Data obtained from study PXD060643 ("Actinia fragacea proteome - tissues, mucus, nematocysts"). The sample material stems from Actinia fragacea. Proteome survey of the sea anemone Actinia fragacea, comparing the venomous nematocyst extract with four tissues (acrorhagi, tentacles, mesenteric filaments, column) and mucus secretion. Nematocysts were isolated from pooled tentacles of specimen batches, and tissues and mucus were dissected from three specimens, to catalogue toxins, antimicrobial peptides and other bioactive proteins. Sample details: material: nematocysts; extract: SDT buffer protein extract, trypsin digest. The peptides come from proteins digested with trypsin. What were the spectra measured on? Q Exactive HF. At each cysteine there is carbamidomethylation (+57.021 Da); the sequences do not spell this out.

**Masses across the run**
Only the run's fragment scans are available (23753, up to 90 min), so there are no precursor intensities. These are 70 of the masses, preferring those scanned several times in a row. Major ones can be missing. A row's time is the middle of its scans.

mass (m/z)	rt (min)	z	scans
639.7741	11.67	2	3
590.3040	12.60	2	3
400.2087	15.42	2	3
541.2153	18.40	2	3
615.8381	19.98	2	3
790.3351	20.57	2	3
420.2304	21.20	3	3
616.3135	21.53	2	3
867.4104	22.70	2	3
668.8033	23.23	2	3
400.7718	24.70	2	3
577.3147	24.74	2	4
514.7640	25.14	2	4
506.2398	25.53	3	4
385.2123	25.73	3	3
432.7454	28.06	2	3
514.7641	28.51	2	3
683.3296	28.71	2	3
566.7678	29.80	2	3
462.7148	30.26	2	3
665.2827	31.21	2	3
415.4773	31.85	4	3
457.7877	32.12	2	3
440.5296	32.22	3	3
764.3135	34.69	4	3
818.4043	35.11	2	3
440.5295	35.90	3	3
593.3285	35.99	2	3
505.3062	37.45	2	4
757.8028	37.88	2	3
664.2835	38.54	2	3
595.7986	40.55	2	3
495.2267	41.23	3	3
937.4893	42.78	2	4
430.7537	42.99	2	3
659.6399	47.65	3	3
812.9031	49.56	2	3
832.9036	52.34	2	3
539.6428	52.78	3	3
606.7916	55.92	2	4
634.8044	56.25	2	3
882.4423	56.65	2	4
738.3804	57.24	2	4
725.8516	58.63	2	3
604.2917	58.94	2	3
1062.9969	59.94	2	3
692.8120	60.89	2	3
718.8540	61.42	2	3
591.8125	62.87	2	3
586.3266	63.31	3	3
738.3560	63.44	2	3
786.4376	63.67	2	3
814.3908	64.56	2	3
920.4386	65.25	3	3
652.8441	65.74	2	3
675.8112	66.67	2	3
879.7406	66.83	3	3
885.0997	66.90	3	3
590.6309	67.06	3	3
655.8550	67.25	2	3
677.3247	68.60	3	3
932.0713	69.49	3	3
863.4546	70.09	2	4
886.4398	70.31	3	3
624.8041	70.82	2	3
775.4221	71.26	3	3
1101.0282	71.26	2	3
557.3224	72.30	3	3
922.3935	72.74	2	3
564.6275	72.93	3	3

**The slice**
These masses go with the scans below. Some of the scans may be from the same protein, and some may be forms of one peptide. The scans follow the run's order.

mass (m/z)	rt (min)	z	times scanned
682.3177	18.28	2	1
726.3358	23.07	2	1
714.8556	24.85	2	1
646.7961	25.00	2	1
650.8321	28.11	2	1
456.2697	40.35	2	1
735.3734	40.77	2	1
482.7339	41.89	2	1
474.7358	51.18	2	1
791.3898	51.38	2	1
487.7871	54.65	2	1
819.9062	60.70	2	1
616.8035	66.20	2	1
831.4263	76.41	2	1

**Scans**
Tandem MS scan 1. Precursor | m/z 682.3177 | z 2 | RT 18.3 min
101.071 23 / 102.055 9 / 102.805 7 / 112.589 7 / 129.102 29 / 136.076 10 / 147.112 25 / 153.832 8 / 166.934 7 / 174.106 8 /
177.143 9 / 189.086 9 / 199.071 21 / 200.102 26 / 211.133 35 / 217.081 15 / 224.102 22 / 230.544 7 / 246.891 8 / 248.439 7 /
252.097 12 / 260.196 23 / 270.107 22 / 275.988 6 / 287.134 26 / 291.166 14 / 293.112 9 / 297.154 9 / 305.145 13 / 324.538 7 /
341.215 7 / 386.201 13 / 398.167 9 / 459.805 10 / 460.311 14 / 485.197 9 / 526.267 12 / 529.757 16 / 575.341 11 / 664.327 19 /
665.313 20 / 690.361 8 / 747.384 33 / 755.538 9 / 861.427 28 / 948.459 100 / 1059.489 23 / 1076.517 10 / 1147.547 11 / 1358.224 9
Identified fragments: {"147.112": "y1 +K", "260.196": "y2 +L", "460.311": "y4 +TV", "575.341": "y5 +D", "690.361": "y6 +D", "747.384": "y7 +G", "861.427": "y8 +N", "948.459": "y9 +S", "1076.517": "y10 +Q", "1147.547": "y11 +A", "217.081": "b2 +ES", "129.102": "y1-H2O", "1059.489": "y10-NH3", "529.757": "y10-H2O(2+)", "199.071": "b2-H2O", "270.107": "b3-H2O", "398.167": "b4-H2O", "485.197": "b5-H2O", "102.055": "a1", "189.086": "a2", "200.102": "AQ internal", "287.134": "SAQ internal", "101.071": "Q immonium"}
Potential peptides: {"ESAQSNGDDTVLK": "confident, 99%"}
From: Importin-5-like (LOC116307197, A0A6P8J111, Actinia tenebrosa)

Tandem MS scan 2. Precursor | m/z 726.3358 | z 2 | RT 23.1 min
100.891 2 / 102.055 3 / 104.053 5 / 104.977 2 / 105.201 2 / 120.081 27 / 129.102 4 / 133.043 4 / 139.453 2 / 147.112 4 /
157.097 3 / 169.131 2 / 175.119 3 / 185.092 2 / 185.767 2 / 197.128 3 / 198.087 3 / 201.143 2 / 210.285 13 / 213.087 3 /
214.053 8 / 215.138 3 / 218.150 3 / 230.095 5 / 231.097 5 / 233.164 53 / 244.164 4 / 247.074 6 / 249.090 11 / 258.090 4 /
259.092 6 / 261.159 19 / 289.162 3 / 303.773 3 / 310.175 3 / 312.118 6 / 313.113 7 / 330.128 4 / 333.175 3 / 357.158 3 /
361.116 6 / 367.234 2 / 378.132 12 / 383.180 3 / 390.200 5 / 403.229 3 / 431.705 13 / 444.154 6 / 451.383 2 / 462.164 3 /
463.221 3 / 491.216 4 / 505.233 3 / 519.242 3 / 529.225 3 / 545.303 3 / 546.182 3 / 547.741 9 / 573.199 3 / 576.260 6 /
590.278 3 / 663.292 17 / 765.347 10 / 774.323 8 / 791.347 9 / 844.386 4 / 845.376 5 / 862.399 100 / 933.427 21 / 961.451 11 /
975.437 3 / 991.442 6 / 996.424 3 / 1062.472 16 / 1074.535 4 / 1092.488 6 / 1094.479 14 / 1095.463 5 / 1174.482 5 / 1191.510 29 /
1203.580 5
Identified fragments: {"147.112": "y1 +K", "218.150": "y2 +A", "333.175": "y3 +D", "576.260": "y5 +NE", "663.292": "y6 +S", "791.347": "y7 +Q", "862.399": "y8 +A", "431.705": "y8(2+)", "933.427": "y9 +A", "1062.472": "y10 +E", "1191.510": "y11 +E", "261.159": "b2 +FI", "390.200": "b3 +E", "519.242": "b4 +E", "590.278": "b5 +A", "129.102": "y1-H2O", "774.323": "y7-NH3", "844.386": "y8-H2O", "845.376": "y8-NH3", "1174.482": "y11-NH3", "233.164": "a2", "231.097": "EE-CO internal", "259.092": "EE internal", "312.118": "EEA-H2O internal", "330.128": "EEA internal", "102.055": "E immonium", "120.081": "F immonium"}
Potential peptides: {"FIEEAAQSNEDAK": "confident, 99%"}
From: tRNA (uracil(54)-C(5))-methyltransferase (LOC116304821, A0A6P8ITD0, Actinia tenebrosa)

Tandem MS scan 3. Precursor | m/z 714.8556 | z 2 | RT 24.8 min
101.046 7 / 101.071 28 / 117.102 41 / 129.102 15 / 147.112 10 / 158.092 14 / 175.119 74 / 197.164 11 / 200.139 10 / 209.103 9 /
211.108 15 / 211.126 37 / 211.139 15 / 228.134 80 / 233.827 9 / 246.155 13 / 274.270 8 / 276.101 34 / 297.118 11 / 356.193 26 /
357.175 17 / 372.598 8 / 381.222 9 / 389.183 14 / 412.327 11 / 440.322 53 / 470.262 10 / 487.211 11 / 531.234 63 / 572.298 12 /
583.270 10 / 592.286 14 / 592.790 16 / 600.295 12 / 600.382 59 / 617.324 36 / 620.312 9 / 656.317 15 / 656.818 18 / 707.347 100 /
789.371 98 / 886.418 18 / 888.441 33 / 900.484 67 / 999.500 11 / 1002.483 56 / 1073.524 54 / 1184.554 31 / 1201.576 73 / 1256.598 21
Identified fragments: {"175.119": "y1 +R", "246.155": "y2 +A", "617.324": "y5 +EEI", "789.371": "y7 +GD", "888.441": "y8 +V", "1002.483": "y9 +N", "1073.524": "y10 +A", "1201.576": "y11 +Q", "228.134": "b2 +VQ", "356.193": "b3 +Q", "158.092": "y1-NH3", "600.295": "y5-NH3", "1184.554": "y11-NH3", "592.286": "y11-H2O(2+)", "656.317": "y12-H2O(2+)", "211.108": "b2-NH3", "200.139": "a2", "101.071": "Q immonium", "592.790": "y11-H2O(2+) iso1", "656.818": "y12-H2O(2+) iso1"}
Potential peptides: {"VQQANVGDEEIAR": "confident, 99%"}
From: Vacuolar protein sorting-associated protein 16 homolog (LOC116293240, A0A6P8HV82, Actinia tenebrosa)

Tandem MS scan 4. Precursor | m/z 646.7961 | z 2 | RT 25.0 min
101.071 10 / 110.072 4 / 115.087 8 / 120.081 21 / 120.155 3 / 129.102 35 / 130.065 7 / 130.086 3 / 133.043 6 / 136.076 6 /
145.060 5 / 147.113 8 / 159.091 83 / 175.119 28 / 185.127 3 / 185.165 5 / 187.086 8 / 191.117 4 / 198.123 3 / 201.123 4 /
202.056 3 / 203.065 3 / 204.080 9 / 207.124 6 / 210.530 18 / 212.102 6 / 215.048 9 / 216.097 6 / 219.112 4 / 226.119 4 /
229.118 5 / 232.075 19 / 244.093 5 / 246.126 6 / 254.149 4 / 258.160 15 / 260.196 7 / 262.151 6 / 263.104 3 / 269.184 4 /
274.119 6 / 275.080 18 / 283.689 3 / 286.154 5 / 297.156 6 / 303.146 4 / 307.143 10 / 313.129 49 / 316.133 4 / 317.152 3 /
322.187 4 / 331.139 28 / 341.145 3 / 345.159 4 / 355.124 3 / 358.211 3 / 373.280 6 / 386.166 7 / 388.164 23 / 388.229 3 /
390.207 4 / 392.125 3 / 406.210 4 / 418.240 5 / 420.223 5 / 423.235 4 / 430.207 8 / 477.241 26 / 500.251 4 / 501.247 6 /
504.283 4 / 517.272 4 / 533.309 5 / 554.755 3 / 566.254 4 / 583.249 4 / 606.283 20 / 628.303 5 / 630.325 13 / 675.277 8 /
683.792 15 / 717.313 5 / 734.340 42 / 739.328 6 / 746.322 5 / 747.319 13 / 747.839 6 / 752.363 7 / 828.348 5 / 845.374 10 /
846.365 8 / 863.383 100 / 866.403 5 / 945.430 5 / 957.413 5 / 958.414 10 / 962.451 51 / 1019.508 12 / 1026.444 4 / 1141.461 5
Identified fragments: {"175.119": "y1 +R", "262.151": "y2 +S", "390.207": "y3 +Q", "477.241": "y4 +S", "606.283": "y5 +E", "734.340": "y6 +Q", "863.383": "y7 +E", "962.451": "y8 +V", "145.060": "b2 +GS", "331.139": "b3 +W", "430.207": "b4 +V", "717.313": "y6-NH3", "845.374": "y7-H2O", "846.365": "y7-NH3", "945.430": "y8-NH3", "566.254": "y9-NH3(2+)", "313.129": "b3-H2O", "303.146": "a3", "201.123": "VE-CO internal", "216.097": "SQ internal", "229.118": "VE internal", "258.160": "WV-CO internal", "274.119": "SW internal", "286.154": "WV internal", "101.071": "Q immonium", "159.091": "W immonium"}
Potential peptides: {"GSWVEQESQSR": "confident, 99%"}
From: tRNA (uracil(54)-C(5))-methyltransferase (LOC116304821, A0A6P8ITD0, Actinia tenebrosa)

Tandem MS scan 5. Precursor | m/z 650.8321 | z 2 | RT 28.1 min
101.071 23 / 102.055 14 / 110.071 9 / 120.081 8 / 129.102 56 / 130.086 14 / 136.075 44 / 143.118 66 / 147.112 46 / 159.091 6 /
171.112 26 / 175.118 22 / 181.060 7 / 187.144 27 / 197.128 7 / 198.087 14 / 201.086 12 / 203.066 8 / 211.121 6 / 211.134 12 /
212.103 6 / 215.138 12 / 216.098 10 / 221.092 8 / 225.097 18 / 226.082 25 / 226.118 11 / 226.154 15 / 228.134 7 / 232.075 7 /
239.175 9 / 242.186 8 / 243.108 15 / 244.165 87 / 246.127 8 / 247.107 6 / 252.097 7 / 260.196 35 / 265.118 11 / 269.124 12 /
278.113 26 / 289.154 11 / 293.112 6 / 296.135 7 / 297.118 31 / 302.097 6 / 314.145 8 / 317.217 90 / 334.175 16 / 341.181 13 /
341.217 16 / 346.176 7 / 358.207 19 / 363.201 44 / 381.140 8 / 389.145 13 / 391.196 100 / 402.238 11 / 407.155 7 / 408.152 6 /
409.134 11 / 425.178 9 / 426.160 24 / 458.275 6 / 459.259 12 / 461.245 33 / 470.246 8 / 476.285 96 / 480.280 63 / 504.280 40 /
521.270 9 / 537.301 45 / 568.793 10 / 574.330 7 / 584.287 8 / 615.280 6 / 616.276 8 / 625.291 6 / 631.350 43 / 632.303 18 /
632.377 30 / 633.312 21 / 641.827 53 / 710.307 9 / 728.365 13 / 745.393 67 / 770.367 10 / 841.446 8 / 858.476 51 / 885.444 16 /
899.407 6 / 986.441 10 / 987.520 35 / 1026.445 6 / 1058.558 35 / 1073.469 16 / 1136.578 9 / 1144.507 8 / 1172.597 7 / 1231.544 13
Identified fragments: {"175.118": "y1 +R", "461.245": "y4 +TNA", "574.330": "y5 +I", "631.350": "y6 +G", "745.393": "y7 +N", "858.476": "y8 +L", "987.520": "y9 +E", "1058.558": "y10 +A", "1172.597": "y11 +N", "243.108": "b2 +QN", "314.145": "b3 +A", "728.365": "y7-NH3", "841.446": "y8-NH3", "521.270": "y10-NH3(2+)", "225.097": "b2-H2O", "226.082": "b2-NH3", "296.135": "b3-H2O", "297.118": "b3-NH3", "425.178": "b4-H2O", "426.160": "b4-NH3", "710.307": "b7-NH3", "101.071": "a1", "641.827": "parent-H2O(2+)", "102.055": "E immonium"}
Potential peptides: {"QNAELNGITNAR": "confident, 99%"}
From: tRNA (uracil(54)-C(5))-methyltransferase (LOC116304821, A0A6P8ITD0, Actinia tenebrosa)

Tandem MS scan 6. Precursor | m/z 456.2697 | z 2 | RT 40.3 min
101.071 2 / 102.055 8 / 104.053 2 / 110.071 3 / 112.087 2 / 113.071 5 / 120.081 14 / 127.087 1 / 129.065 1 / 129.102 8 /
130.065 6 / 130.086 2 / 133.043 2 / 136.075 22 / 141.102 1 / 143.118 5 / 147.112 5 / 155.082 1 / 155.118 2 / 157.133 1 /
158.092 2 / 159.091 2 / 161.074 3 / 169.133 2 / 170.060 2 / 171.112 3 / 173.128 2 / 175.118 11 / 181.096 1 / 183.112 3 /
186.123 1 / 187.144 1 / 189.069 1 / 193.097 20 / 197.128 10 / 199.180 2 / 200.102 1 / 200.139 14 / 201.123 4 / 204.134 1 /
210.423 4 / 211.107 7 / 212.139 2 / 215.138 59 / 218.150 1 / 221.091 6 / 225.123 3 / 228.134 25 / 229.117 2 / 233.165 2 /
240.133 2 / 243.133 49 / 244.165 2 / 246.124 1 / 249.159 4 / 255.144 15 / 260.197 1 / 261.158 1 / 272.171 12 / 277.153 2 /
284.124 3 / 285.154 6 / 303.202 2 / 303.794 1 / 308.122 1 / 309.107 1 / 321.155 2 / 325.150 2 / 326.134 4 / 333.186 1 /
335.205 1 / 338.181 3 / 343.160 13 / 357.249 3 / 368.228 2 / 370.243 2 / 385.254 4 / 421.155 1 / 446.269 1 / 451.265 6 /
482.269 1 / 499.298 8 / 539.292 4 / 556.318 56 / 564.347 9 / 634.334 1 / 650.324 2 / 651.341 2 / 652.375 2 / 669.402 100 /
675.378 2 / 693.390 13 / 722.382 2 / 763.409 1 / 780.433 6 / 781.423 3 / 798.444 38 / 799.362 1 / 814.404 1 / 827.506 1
Identified fragments: {"175.118": "y1 +R", "272.171": "y2 +P", "385.254": "y3 +L", "499.298": "y4 +N", "556.318": "y5 +G", "669.402": "y6 +I", "335.205": "y6(2+)", "798.444": "y7 +E", "243.133": "b2 +IE", "158.092": "y1-NH3", "255.144": "y2-NH3", "368.228": "y3-NH3", "482.269": "y4-NH3", "539.292": "y5-NH3", "652.375": "y6-NH3", "780.433": "y7-H2O", "781.423": "y7-NH3", "225.123": "b2-H2O", "215.138": "a2", "143.118": "IG-CO internal", "171.112": "IG internal", "200.139": "NL-CO internal", "228.134": "NL internal", "285.154": "IGN internal", "102.055": "E immonium", "112.087": "R-NH3 immonium"}
Potential peptides: {"IEIGNLPR": "confident, 99%"}
From: tRNA (uracil(54)-C(5))-methyltransferase (LOC116304821, A0A6P8ITD0, Actinia tenebrosa)

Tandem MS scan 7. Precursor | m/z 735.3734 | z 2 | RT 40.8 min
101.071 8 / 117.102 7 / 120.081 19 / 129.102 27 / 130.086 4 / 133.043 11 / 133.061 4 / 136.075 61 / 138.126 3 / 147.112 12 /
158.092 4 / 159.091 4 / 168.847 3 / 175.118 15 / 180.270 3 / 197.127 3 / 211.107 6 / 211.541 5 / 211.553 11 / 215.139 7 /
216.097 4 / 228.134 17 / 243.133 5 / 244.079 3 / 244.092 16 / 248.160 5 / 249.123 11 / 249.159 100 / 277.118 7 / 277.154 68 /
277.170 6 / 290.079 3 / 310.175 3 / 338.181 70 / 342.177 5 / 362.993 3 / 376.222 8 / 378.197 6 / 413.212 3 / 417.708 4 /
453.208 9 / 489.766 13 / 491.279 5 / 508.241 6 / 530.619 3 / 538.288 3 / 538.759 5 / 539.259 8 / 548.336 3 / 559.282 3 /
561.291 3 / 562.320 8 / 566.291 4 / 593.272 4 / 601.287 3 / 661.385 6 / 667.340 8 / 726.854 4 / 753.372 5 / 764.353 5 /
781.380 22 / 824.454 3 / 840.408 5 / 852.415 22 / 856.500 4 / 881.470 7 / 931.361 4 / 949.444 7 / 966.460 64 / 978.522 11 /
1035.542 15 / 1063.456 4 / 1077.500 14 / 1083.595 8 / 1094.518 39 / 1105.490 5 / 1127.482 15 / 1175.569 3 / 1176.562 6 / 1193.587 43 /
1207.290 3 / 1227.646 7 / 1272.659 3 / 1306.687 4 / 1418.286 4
Identified fragments: {"175.118": "y1 +R", "338.181": "y2 +Y", "453.208": "y3 +D", "566.291": "y4 +L", "667.340": "y5 +T", "781.380": "y6 +N", "852.415": "y7 +A", "966.460": "y8 +N", "1094.518": "y9 +Q", "1193.587": "y10 +V", "277.154": "b2 +YI", "376.222": "b3 +V", "158.092": "y1-NH3", "764.353": "y6-NH3", "417.708": "y7-H2O(2+)", "1077.500": "y9-NH3", "538.759": "y9-H2O(2+)", "1175.569": "y10-H2O", "1176.562": "y10-NH3", "249.159": "a2", "726.854": "parent-NH3(2+)", "197.127": "TL-H2O internal", "215.139": "TL internal", "216.097": "NT internal", "228.134": "VQ internal", "342.177": "VQN internal", "413.212": "VQNA internal", "101.071": "Q immonium", "136.075": "Y immonium"}
Potential peptides: {"YIVQNANTLDYR": "confident, 99%"}
From: Importin-5-like (LOC116307197, A0A6P8J111, Actinia tenebrosa)

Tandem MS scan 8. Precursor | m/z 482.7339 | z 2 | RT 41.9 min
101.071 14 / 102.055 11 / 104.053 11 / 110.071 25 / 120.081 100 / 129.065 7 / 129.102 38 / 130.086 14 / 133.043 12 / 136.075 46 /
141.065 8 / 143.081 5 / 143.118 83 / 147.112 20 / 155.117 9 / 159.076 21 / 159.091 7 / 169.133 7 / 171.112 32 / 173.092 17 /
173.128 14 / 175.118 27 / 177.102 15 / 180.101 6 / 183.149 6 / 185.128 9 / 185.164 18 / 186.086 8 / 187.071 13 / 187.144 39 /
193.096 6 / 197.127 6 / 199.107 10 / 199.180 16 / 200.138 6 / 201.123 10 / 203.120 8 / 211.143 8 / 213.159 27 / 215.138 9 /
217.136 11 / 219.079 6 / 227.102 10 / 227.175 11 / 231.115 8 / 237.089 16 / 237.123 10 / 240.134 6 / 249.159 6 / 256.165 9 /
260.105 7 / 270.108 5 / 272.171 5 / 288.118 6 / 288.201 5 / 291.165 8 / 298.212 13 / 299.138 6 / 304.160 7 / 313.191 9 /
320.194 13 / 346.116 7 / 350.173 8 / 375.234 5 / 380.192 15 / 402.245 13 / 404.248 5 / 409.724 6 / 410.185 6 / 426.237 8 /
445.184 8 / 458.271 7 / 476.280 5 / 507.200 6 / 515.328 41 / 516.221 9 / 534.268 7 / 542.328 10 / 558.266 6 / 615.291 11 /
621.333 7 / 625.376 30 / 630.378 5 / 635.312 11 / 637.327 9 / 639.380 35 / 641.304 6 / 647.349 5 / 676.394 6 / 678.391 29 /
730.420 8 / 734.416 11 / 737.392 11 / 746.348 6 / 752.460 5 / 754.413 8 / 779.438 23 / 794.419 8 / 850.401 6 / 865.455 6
Identified fragments: {"237.089": "y2 +M[Oxidation]A", "350.173": "y3 +L", "171.112": "b2 +AV", "516.221": "b6", "615.291": "b7 +V", "173.092": "y2-CH4SO", "219.079": "y2-H2O", "143.118": "a2", "200.138": "a3", "104.053": "M immonium", "133.043": "C(cam) immonium"}
Potential peptides: {"AVGGACVLM[Oxidation]A": "fairly confident, 90%"}
From: Large ribosomal subunit protein uL15 (LOC116293850, A0A6P8HX90, Actinia tenebrosa)

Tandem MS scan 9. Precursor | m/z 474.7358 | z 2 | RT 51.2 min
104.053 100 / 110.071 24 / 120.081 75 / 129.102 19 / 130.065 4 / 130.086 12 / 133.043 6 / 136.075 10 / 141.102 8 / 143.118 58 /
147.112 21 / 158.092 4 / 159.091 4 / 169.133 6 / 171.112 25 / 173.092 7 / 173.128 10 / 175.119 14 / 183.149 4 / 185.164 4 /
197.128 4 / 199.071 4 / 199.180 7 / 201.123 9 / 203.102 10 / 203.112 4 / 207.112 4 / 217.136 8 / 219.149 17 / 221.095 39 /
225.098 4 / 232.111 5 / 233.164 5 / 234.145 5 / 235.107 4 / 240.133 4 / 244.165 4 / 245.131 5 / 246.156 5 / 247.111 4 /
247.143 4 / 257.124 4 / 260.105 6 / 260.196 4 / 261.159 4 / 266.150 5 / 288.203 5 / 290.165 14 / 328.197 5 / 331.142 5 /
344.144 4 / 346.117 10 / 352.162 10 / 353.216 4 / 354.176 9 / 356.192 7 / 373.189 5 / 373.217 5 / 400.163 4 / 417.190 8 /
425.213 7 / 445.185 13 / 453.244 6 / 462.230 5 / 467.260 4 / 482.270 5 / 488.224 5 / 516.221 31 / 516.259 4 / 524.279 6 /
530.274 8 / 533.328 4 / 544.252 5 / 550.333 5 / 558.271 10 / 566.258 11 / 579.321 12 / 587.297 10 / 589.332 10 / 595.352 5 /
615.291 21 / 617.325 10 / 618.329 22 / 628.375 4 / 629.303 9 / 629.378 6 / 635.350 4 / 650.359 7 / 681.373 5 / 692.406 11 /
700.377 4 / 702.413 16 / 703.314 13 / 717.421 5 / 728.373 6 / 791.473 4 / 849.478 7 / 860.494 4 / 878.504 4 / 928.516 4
Compared with scan 8, this peptide measures about 16.00 Da lighter. Shared peaks include that scan's b2, b6 and b7. Shifted by that mass: scan 8's y2 to 221.095.
Identified fragments: {"221.095": "y2 +MA", "171.112": "b2 +AV", "356.192": "b5 +GGA", "516.221": "b6 +C", "615.291": "b7 +V", "728.373": "b8 +L", "143.118": "a2", "328.197": "a5", "488.224": "a6", "587.297": "a7", "700.377": "a8", "331.142": "ACV internal", "346.117": "GGAC internal", "373.189": "CVL internal", "104.053": "M immonium", "133.043": "C(cam) immonium"}
Potential peptides: {"AVGGACVLMA": "confident, 98%"}
From: Large ribosomal subunit protein uL15 (LOC116293850, A0A6P8HX90, Actinia tenebrosa)

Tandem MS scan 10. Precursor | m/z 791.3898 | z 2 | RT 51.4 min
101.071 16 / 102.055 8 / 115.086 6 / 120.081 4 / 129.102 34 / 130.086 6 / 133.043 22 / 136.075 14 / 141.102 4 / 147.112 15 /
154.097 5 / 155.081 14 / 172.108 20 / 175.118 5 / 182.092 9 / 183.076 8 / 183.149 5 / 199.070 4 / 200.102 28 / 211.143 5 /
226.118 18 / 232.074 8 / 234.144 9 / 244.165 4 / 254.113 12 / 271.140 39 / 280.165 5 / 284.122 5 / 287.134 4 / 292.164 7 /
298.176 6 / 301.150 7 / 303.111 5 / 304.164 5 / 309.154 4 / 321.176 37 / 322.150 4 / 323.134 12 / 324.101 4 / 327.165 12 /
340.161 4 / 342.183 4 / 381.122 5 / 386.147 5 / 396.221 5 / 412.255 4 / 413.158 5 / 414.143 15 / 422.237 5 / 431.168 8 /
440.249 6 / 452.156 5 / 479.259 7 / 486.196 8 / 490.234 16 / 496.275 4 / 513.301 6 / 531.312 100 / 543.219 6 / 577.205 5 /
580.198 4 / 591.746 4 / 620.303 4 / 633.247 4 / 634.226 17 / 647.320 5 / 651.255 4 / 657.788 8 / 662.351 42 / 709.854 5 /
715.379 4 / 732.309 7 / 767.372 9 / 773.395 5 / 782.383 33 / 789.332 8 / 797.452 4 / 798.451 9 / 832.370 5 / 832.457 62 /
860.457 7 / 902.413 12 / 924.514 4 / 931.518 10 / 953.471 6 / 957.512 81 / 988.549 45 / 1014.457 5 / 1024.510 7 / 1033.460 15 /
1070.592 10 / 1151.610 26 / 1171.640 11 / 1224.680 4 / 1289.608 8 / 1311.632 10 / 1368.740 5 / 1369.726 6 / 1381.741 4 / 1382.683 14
Identified fragments: {"147.112": "y1 +K", "234.144": "y2 +S", "321.176": "y3 +S", "531.312": "y5 +PI", "662.351": "y6 +M", "832.457": "y8 +GI", "931.518": "y9 +V", "988.549": "y10 +G", "1151.610": "y11 +Y", "1311.632": "y12 +C", "1382.683": "y13 +A", "200.102": "b2 +QA", "271.140": "b3 +A", "431.168": "b4 +C", "651.255": "b6 +YG", "129.102": "y1-H2O", "130.086": "y1-NH3", "513.301": "y5-H2O", "647.320": "y12-H2O(2+)", "182.092": "b2-H2O", "183.076": "b2-NH3", "254.113": "b3-NH3", "413.158": "b4-H2O", "414.143": "b4-NH3", "577.205": "b5-NH3", "633.247": "b6-H2O", "634.226": "b6-NH3", "732.309": "b7-H2O", "789.332": "b8-H2O", "902.413": "b9-H2O", "1033.460": "b10-H2O", "101.071": "a1", "172.108": "a2", "782.383": "parent-H2O(2+)", "183.149": "PI-CO internal", "211.143": "PI internal", "232.074": "AC internal", "280.165": "PIS-H2O internal", "298.176": "PIS internal", "303.111": "AAC internal", "324.101": "CY internal", "342.183": "IMP internal", "381.122": "CYG internal", "452.156": "ACYG internal", "133.043": "C(cam) immonium", "136.075": "Y immonium"}
Potential peptides: {"QAACYGVGIMPISSK": "confident, 99%"}
From: Importin-5-like (LOC116307197, A0A6P8J111, Actinia tenebrosa)

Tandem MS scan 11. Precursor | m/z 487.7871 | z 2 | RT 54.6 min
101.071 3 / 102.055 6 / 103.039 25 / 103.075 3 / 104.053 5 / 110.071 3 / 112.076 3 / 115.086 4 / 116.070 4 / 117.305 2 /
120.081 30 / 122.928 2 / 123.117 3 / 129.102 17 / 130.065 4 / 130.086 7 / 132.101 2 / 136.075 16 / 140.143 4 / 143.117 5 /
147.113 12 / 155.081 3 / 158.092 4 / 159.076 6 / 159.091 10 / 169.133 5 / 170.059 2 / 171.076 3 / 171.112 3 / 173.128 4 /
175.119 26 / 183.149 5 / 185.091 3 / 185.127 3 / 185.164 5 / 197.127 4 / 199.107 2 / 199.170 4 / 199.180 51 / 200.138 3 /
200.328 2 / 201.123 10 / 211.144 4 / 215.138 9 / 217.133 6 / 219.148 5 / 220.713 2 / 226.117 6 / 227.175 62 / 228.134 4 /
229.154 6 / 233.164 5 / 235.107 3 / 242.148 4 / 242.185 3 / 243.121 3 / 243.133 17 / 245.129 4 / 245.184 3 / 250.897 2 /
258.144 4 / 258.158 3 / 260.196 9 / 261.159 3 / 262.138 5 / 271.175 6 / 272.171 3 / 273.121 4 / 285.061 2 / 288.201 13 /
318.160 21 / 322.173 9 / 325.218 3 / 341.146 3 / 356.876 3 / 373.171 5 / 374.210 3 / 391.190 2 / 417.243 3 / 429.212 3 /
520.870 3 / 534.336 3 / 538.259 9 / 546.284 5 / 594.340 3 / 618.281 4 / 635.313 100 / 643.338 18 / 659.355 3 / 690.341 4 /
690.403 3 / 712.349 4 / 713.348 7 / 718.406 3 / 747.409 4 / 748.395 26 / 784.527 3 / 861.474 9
Identified fragments: {"175.119": "y1 +R", "391.190": "y3 +SE", "538.259": "y4 +F", "635.313": "y5 +P", "318.160": "y5(2+)", "748.395": "y6 +I", "861.474": "y7 +L", "227.175": "b2 +IL", "158.092": "y1-NH3", "618.281": "y5-NH3", "199.180": "a2", "183.149": "IP-CO internal", "211.144": "IP internal", "217.133": "PF-CO internal", "235.107": "FS internal", "245.129": "PF internal", "102.055": "E immonium", "120.081": "F immonium"}
Potential peptides: {"ILIPFSER": "confident, 98%"}
From: PH and SEC7 domain-containing protein 1-like isoform X1 (LOC116302920, A0A6P8IMZ7, Actinia tenebrosa)

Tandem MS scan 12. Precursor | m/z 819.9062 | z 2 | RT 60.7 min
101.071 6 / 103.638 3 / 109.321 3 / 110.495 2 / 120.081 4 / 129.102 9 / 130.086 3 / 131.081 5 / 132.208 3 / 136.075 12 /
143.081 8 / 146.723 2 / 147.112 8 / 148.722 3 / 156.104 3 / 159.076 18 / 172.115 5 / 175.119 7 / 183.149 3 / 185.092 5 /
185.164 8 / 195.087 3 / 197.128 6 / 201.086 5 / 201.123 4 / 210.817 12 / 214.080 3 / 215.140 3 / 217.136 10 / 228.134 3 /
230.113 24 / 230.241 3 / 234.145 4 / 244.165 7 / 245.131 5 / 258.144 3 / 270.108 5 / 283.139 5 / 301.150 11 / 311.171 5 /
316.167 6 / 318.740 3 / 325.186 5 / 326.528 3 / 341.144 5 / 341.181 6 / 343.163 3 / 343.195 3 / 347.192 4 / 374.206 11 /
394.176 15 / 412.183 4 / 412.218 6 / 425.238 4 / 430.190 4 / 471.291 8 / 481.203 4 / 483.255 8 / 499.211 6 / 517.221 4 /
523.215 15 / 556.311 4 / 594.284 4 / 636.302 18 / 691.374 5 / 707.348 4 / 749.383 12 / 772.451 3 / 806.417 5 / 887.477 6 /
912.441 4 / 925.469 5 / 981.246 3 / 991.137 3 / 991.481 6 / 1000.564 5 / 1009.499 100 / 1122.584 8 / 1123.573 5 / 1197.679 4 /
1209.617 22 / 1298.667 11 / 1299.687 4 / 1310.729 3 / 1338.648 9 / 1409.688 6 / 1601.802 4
Identified fragments: {"147.112": "y1 +K", "234.145": "y2 +S", "394.176": "y3 +C", "523.215": "y4 +E", "636.302": "y5 +L", "749.383": "y6 +L", "912.441": "y7 +Y", "1009.499": "y8 +P", "1122.584": "y9 +L", "1209.617": "y10 +S", "1338.648": "y11 +E", "1409.688": "y12 +A", "159.076": "b2 +SA", "230.113": "b3 +A", "301.150": "b4 +A", "430.190": "b5 +E", "517.221": "b6 +S", "129.102": "y1-H2O", "130.086": "y1-NH3", "991.481": "y8-H2O", "283.139": "b4-H2O", "412.183": "b5-H2O", "499.211": "b6-H2O", "131.081": "a2", "143.081": "AA internal", "201.086": "AE internal", "201.123": "SL internal", "343.163": "AAAE internal", "374.206": "LPY internal", "136.075": "Y immonium"}
Potential peptides: {"SAAAESLPYLLECSK": "confident, 99%"}
From: Importin-5-like (LOC116307197, A0A6P8J111, Actinia tenebrosa)
Probably co-isolated: IVQPYIAYGYPNLK, charge 2, m/z 819.95; its peaks: y4 471.291, y6 691.374, y8 925.469, y11 1298.667

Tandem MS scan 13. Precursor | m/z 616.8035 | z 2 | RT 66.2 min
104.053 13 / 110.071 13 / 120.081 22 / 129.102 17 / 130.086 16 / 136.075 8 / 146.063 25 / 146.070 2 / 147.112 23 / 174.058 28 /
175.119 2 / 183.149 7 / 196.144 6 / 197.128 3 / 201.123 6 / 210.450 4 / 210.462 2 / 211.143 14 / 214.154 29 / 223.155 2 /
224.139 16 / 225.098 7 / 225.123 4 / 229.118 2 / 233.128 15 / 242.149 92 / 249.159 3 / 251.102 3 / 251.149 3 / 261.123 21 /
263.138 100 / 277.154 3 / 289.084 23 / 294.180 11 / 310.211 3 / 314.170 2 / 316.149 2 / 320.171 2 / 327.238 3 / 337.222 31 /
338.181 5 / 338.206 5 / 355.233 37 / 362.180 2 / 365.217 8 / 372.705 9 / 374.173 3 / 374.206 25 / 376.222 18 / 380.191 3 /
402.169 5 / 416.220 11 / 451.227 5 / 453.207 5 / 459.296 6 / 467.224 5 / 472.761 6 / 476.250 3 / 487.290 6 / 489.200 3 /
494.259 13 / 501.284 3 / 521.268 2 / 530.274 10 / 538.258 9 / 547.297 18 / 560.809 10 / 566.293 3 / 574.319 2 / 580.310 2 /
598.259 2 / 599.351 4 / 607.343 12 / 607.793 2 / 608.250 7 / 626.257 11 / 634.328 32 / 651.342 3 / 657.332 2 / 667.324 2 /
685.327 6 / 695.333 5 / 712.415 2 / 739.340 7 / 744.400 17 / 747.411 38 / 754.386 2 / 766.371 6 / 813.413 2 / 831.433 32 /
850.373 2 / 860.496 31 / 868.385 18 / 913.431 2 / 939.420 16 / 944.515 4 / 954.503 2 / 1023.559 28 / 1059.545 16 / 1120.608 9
Identified fragments: {"147.112": "y1 +K", "294.180": "y2 +F", "365.217": "y3 +A", "494.259": "y4 +E", "607.343": "y5 +I", "744.400": "y6 +H", "372.705": "y6(2+)", "831.433": "y7 +S", "416.220": "y7(2+)", "944.515": "y8 +L", "472.761": "y8(2+)", "1059.545": "y9 +D", "530.274": "y9(2+)", "174.058": "b1 +[Acetyl]-M", "289.084": "b2 +D", "402.169": "b3 +L", "489.200": "b4 +S", "626.257": "b5 +H", "739.340": "b6 +I", "868.385": "b7 +E", "939.420": "b8 +A", "129.102": "y1-H2O", "130.086": "y1-NH3", "277.154": "y2-NH3", "476.250": "y4-H2O", "521.268": "y9-H2O(2+)", "608.250": "b5-H2O", "850.373": "b7-H2O", "146.063": "a1", "374.173": "a3", "598.259": "a5", "607.793": "parent-H2O(2+)", "314.170": "IEA internal", "316.149": "DLS internal", "320.171": "LSH-H2O internal", "338.181": "LSH internal", "362.180": "HIE-H2O internal", "380.191": "HIE internal", "451.227": "HIEA internal", "453.207": "DLSH internal", "467.224": "SHIE internal", "104.053": "M immonium", "110.071": "H immonium", "120.081": "F immonium"}
Potential peptides: {"[Acetyl]-MDLSHIEAFK": "confident, 99%"}
From: UTP--glucose-1-phosphate uridylyltransferase (LOC116294383, A0A6P8HQL2, Actinia tenebrosa)
Probably co-isolated: IPYLISPAFGR, charge 2, m/z 617.35; its peaks: y1 175.119, b2 211.143, b3 374.206, b4 487.290, y5 547.297, y6 634.328, y7 747.411, y8 860.496, y9 1023.559, y10 1120.608

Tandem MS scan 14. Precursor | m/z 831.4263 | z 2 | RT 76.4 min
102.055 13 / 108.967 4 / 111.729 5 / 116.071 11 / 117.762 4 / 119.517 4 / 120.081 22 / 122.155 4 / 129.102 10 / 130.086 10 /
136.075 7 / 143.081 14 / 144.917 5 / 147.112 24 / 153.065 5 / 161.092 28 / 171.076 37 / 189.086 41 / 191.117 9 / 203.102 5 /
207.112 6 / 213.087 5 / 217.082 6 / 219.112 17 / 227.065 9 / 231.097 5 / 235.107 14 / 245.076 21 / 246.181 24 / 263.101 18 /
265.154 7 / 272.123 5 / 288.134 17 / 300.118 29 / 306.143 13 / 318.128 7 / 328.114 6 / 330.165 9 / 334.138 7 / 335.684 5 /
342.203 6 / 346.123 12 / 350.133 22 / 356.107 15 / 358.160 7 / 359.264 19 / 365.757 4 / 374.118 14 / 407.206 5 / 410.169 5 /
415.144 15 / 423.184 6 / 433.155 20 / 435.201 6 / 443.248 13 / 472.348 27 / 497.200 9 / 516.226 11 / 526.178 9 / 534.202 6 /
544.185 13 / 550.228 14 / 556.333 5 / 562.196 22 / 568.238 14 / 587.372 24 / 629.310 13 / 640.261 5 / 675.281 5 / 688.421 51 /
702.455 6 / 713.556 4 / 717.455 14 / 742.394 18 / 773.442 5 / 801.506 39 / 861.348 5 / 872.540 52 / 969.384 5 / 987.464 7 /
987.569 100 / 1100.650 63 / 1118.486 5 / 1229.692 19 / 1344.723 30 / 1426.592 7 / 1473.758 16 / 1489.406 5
Identified fragments: {"147.112": "y1 +K", "246.181": "y2 +V", "359.264": "y3 +L", "472.348": "y4 +L", "587.372": "y5 +D", "688.421": "y6 +T", "801.506": "y7 +L", "872.540": "y8 +A", "987.569": "y9 +D", "1100.650": "y10 +L", "1229.692": "y11 +E", "1344.723": "y12 +D", "1473.758": "y13 +E", "189.086": "b2 +ST", "318.128": "b3 +E", "433.155": "b4 +D", "562.196": "b5 +E", "675.281": "b6 +L", "861.348": "b8 +DA", "129.102": "y1-H2O", "130.086": "y1-NH3", "171.076": "b2-H2O", "300.118": "b3-H2O", "415.144": "b4-H2O", "544.185": "b5-H2O", "161.092": "a2", "534.202": "a5", "203.102": "TE-CO internal", "213.087": "TE-H2O internal", "217.082": "TD internal", "227.065": "ED-H2O internal", "231.097": "TE internal", "245.076": "ED internal", "328.114": "TED-H2O internal", "330.165": "LTD internal", "342.203": "DLL internal", "346.123": "TED internal", "356.107": "EDE-H2O internal", "358.160": "DEL internal", "374.118": "EDE internal", "443.248": "LTDL internal", "102.055": "E immonium"}
Potential peptides: {"STEDELDALTDLLVK": "confident, 99%"}
From: Zyxin (LOC116286839, A0A6P8H1K7, Actinia tenebrosa)

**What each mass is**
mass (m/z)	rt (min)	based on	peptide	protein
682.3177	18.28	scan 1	ESAQSNGDDTVLK	Importin-5-like (A0A6P8J111)
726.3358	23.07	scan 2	FIEEAAQSNEDAK	tRNA (uracil(54)-C(5))-methyltransferase (A0A6P8ITD0)
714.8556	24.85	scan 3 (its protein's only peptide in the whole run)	VQQANVGDEEIAR	Vacuolar protein sorting-associated protein 16 homolog (A0A6P8HV82) (rests on one peptide)
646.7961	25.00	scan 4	GSWVEQESQSR	tRNA (uracil(54)-C(5))-methyltransferase (A0A6P8ITD0)
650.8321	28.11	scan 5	QNAELNGITNAR	tRNA (uracil(54)-C(5))-methyltransferase (A0A6P8ITD0)
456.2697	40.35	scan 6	IEIGNLPR	tRNA (uracil(54)-C(5))-methyltransferase (A0A6P8ITD0)
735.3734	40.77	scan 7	YIVQNANTLDYR	Importin-5-like (A0A6P8J111)
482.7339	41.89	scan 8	AVGGACVLM[Oxidation]A	Large ribosomal subunit protein uL15 (A0A6P8HX90)
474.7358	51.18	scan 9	AVGGACVLMA	Large ribosomal subunit protein uL15 (A0A6P8HX90)
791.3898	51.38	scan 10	QAACYGVGIMPISSK	Importin-5-like (A0A6P8J111)
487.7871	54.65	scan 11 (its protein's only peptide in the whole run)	ILIPFSER	PH and SEC7 domain-containing protein 1-like isoform X1 (A0A6P8IMZ7) (rests on one peptide)
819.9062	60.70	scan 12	SAAAESLPYLLECSK	Importin-5-like (A0A6P8J111)
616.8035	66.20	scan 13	[Acetyl]-MDLSHIEAFK	UTP--glucose-1-phosphate uridylyltransferase (A0A6P8HQL2)
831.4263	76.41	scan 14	STEDELDALTDLLVK	Zyxin (A0A6P8H1K7)

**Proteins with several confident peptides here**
- Scans 1, 7, 10 and 12: 4 peptides of Importin-5-like (LOC116307197, A0A6P8J111, Actinia tenebrosa). These scans cover residues 227-239, 542-553, 725-739 and 927-941 of its 1102 residues.
- Scans 2, 4, 5 and 6: 4 peptides of tRNA (uracil(54)-C(5))-methyltransferase (LOC116304821, A0A6P8ITD0, Actinia tenebrosa). These scans cover residues 196-203, 286-298, 358-368 and 619-630 of its 752 residues.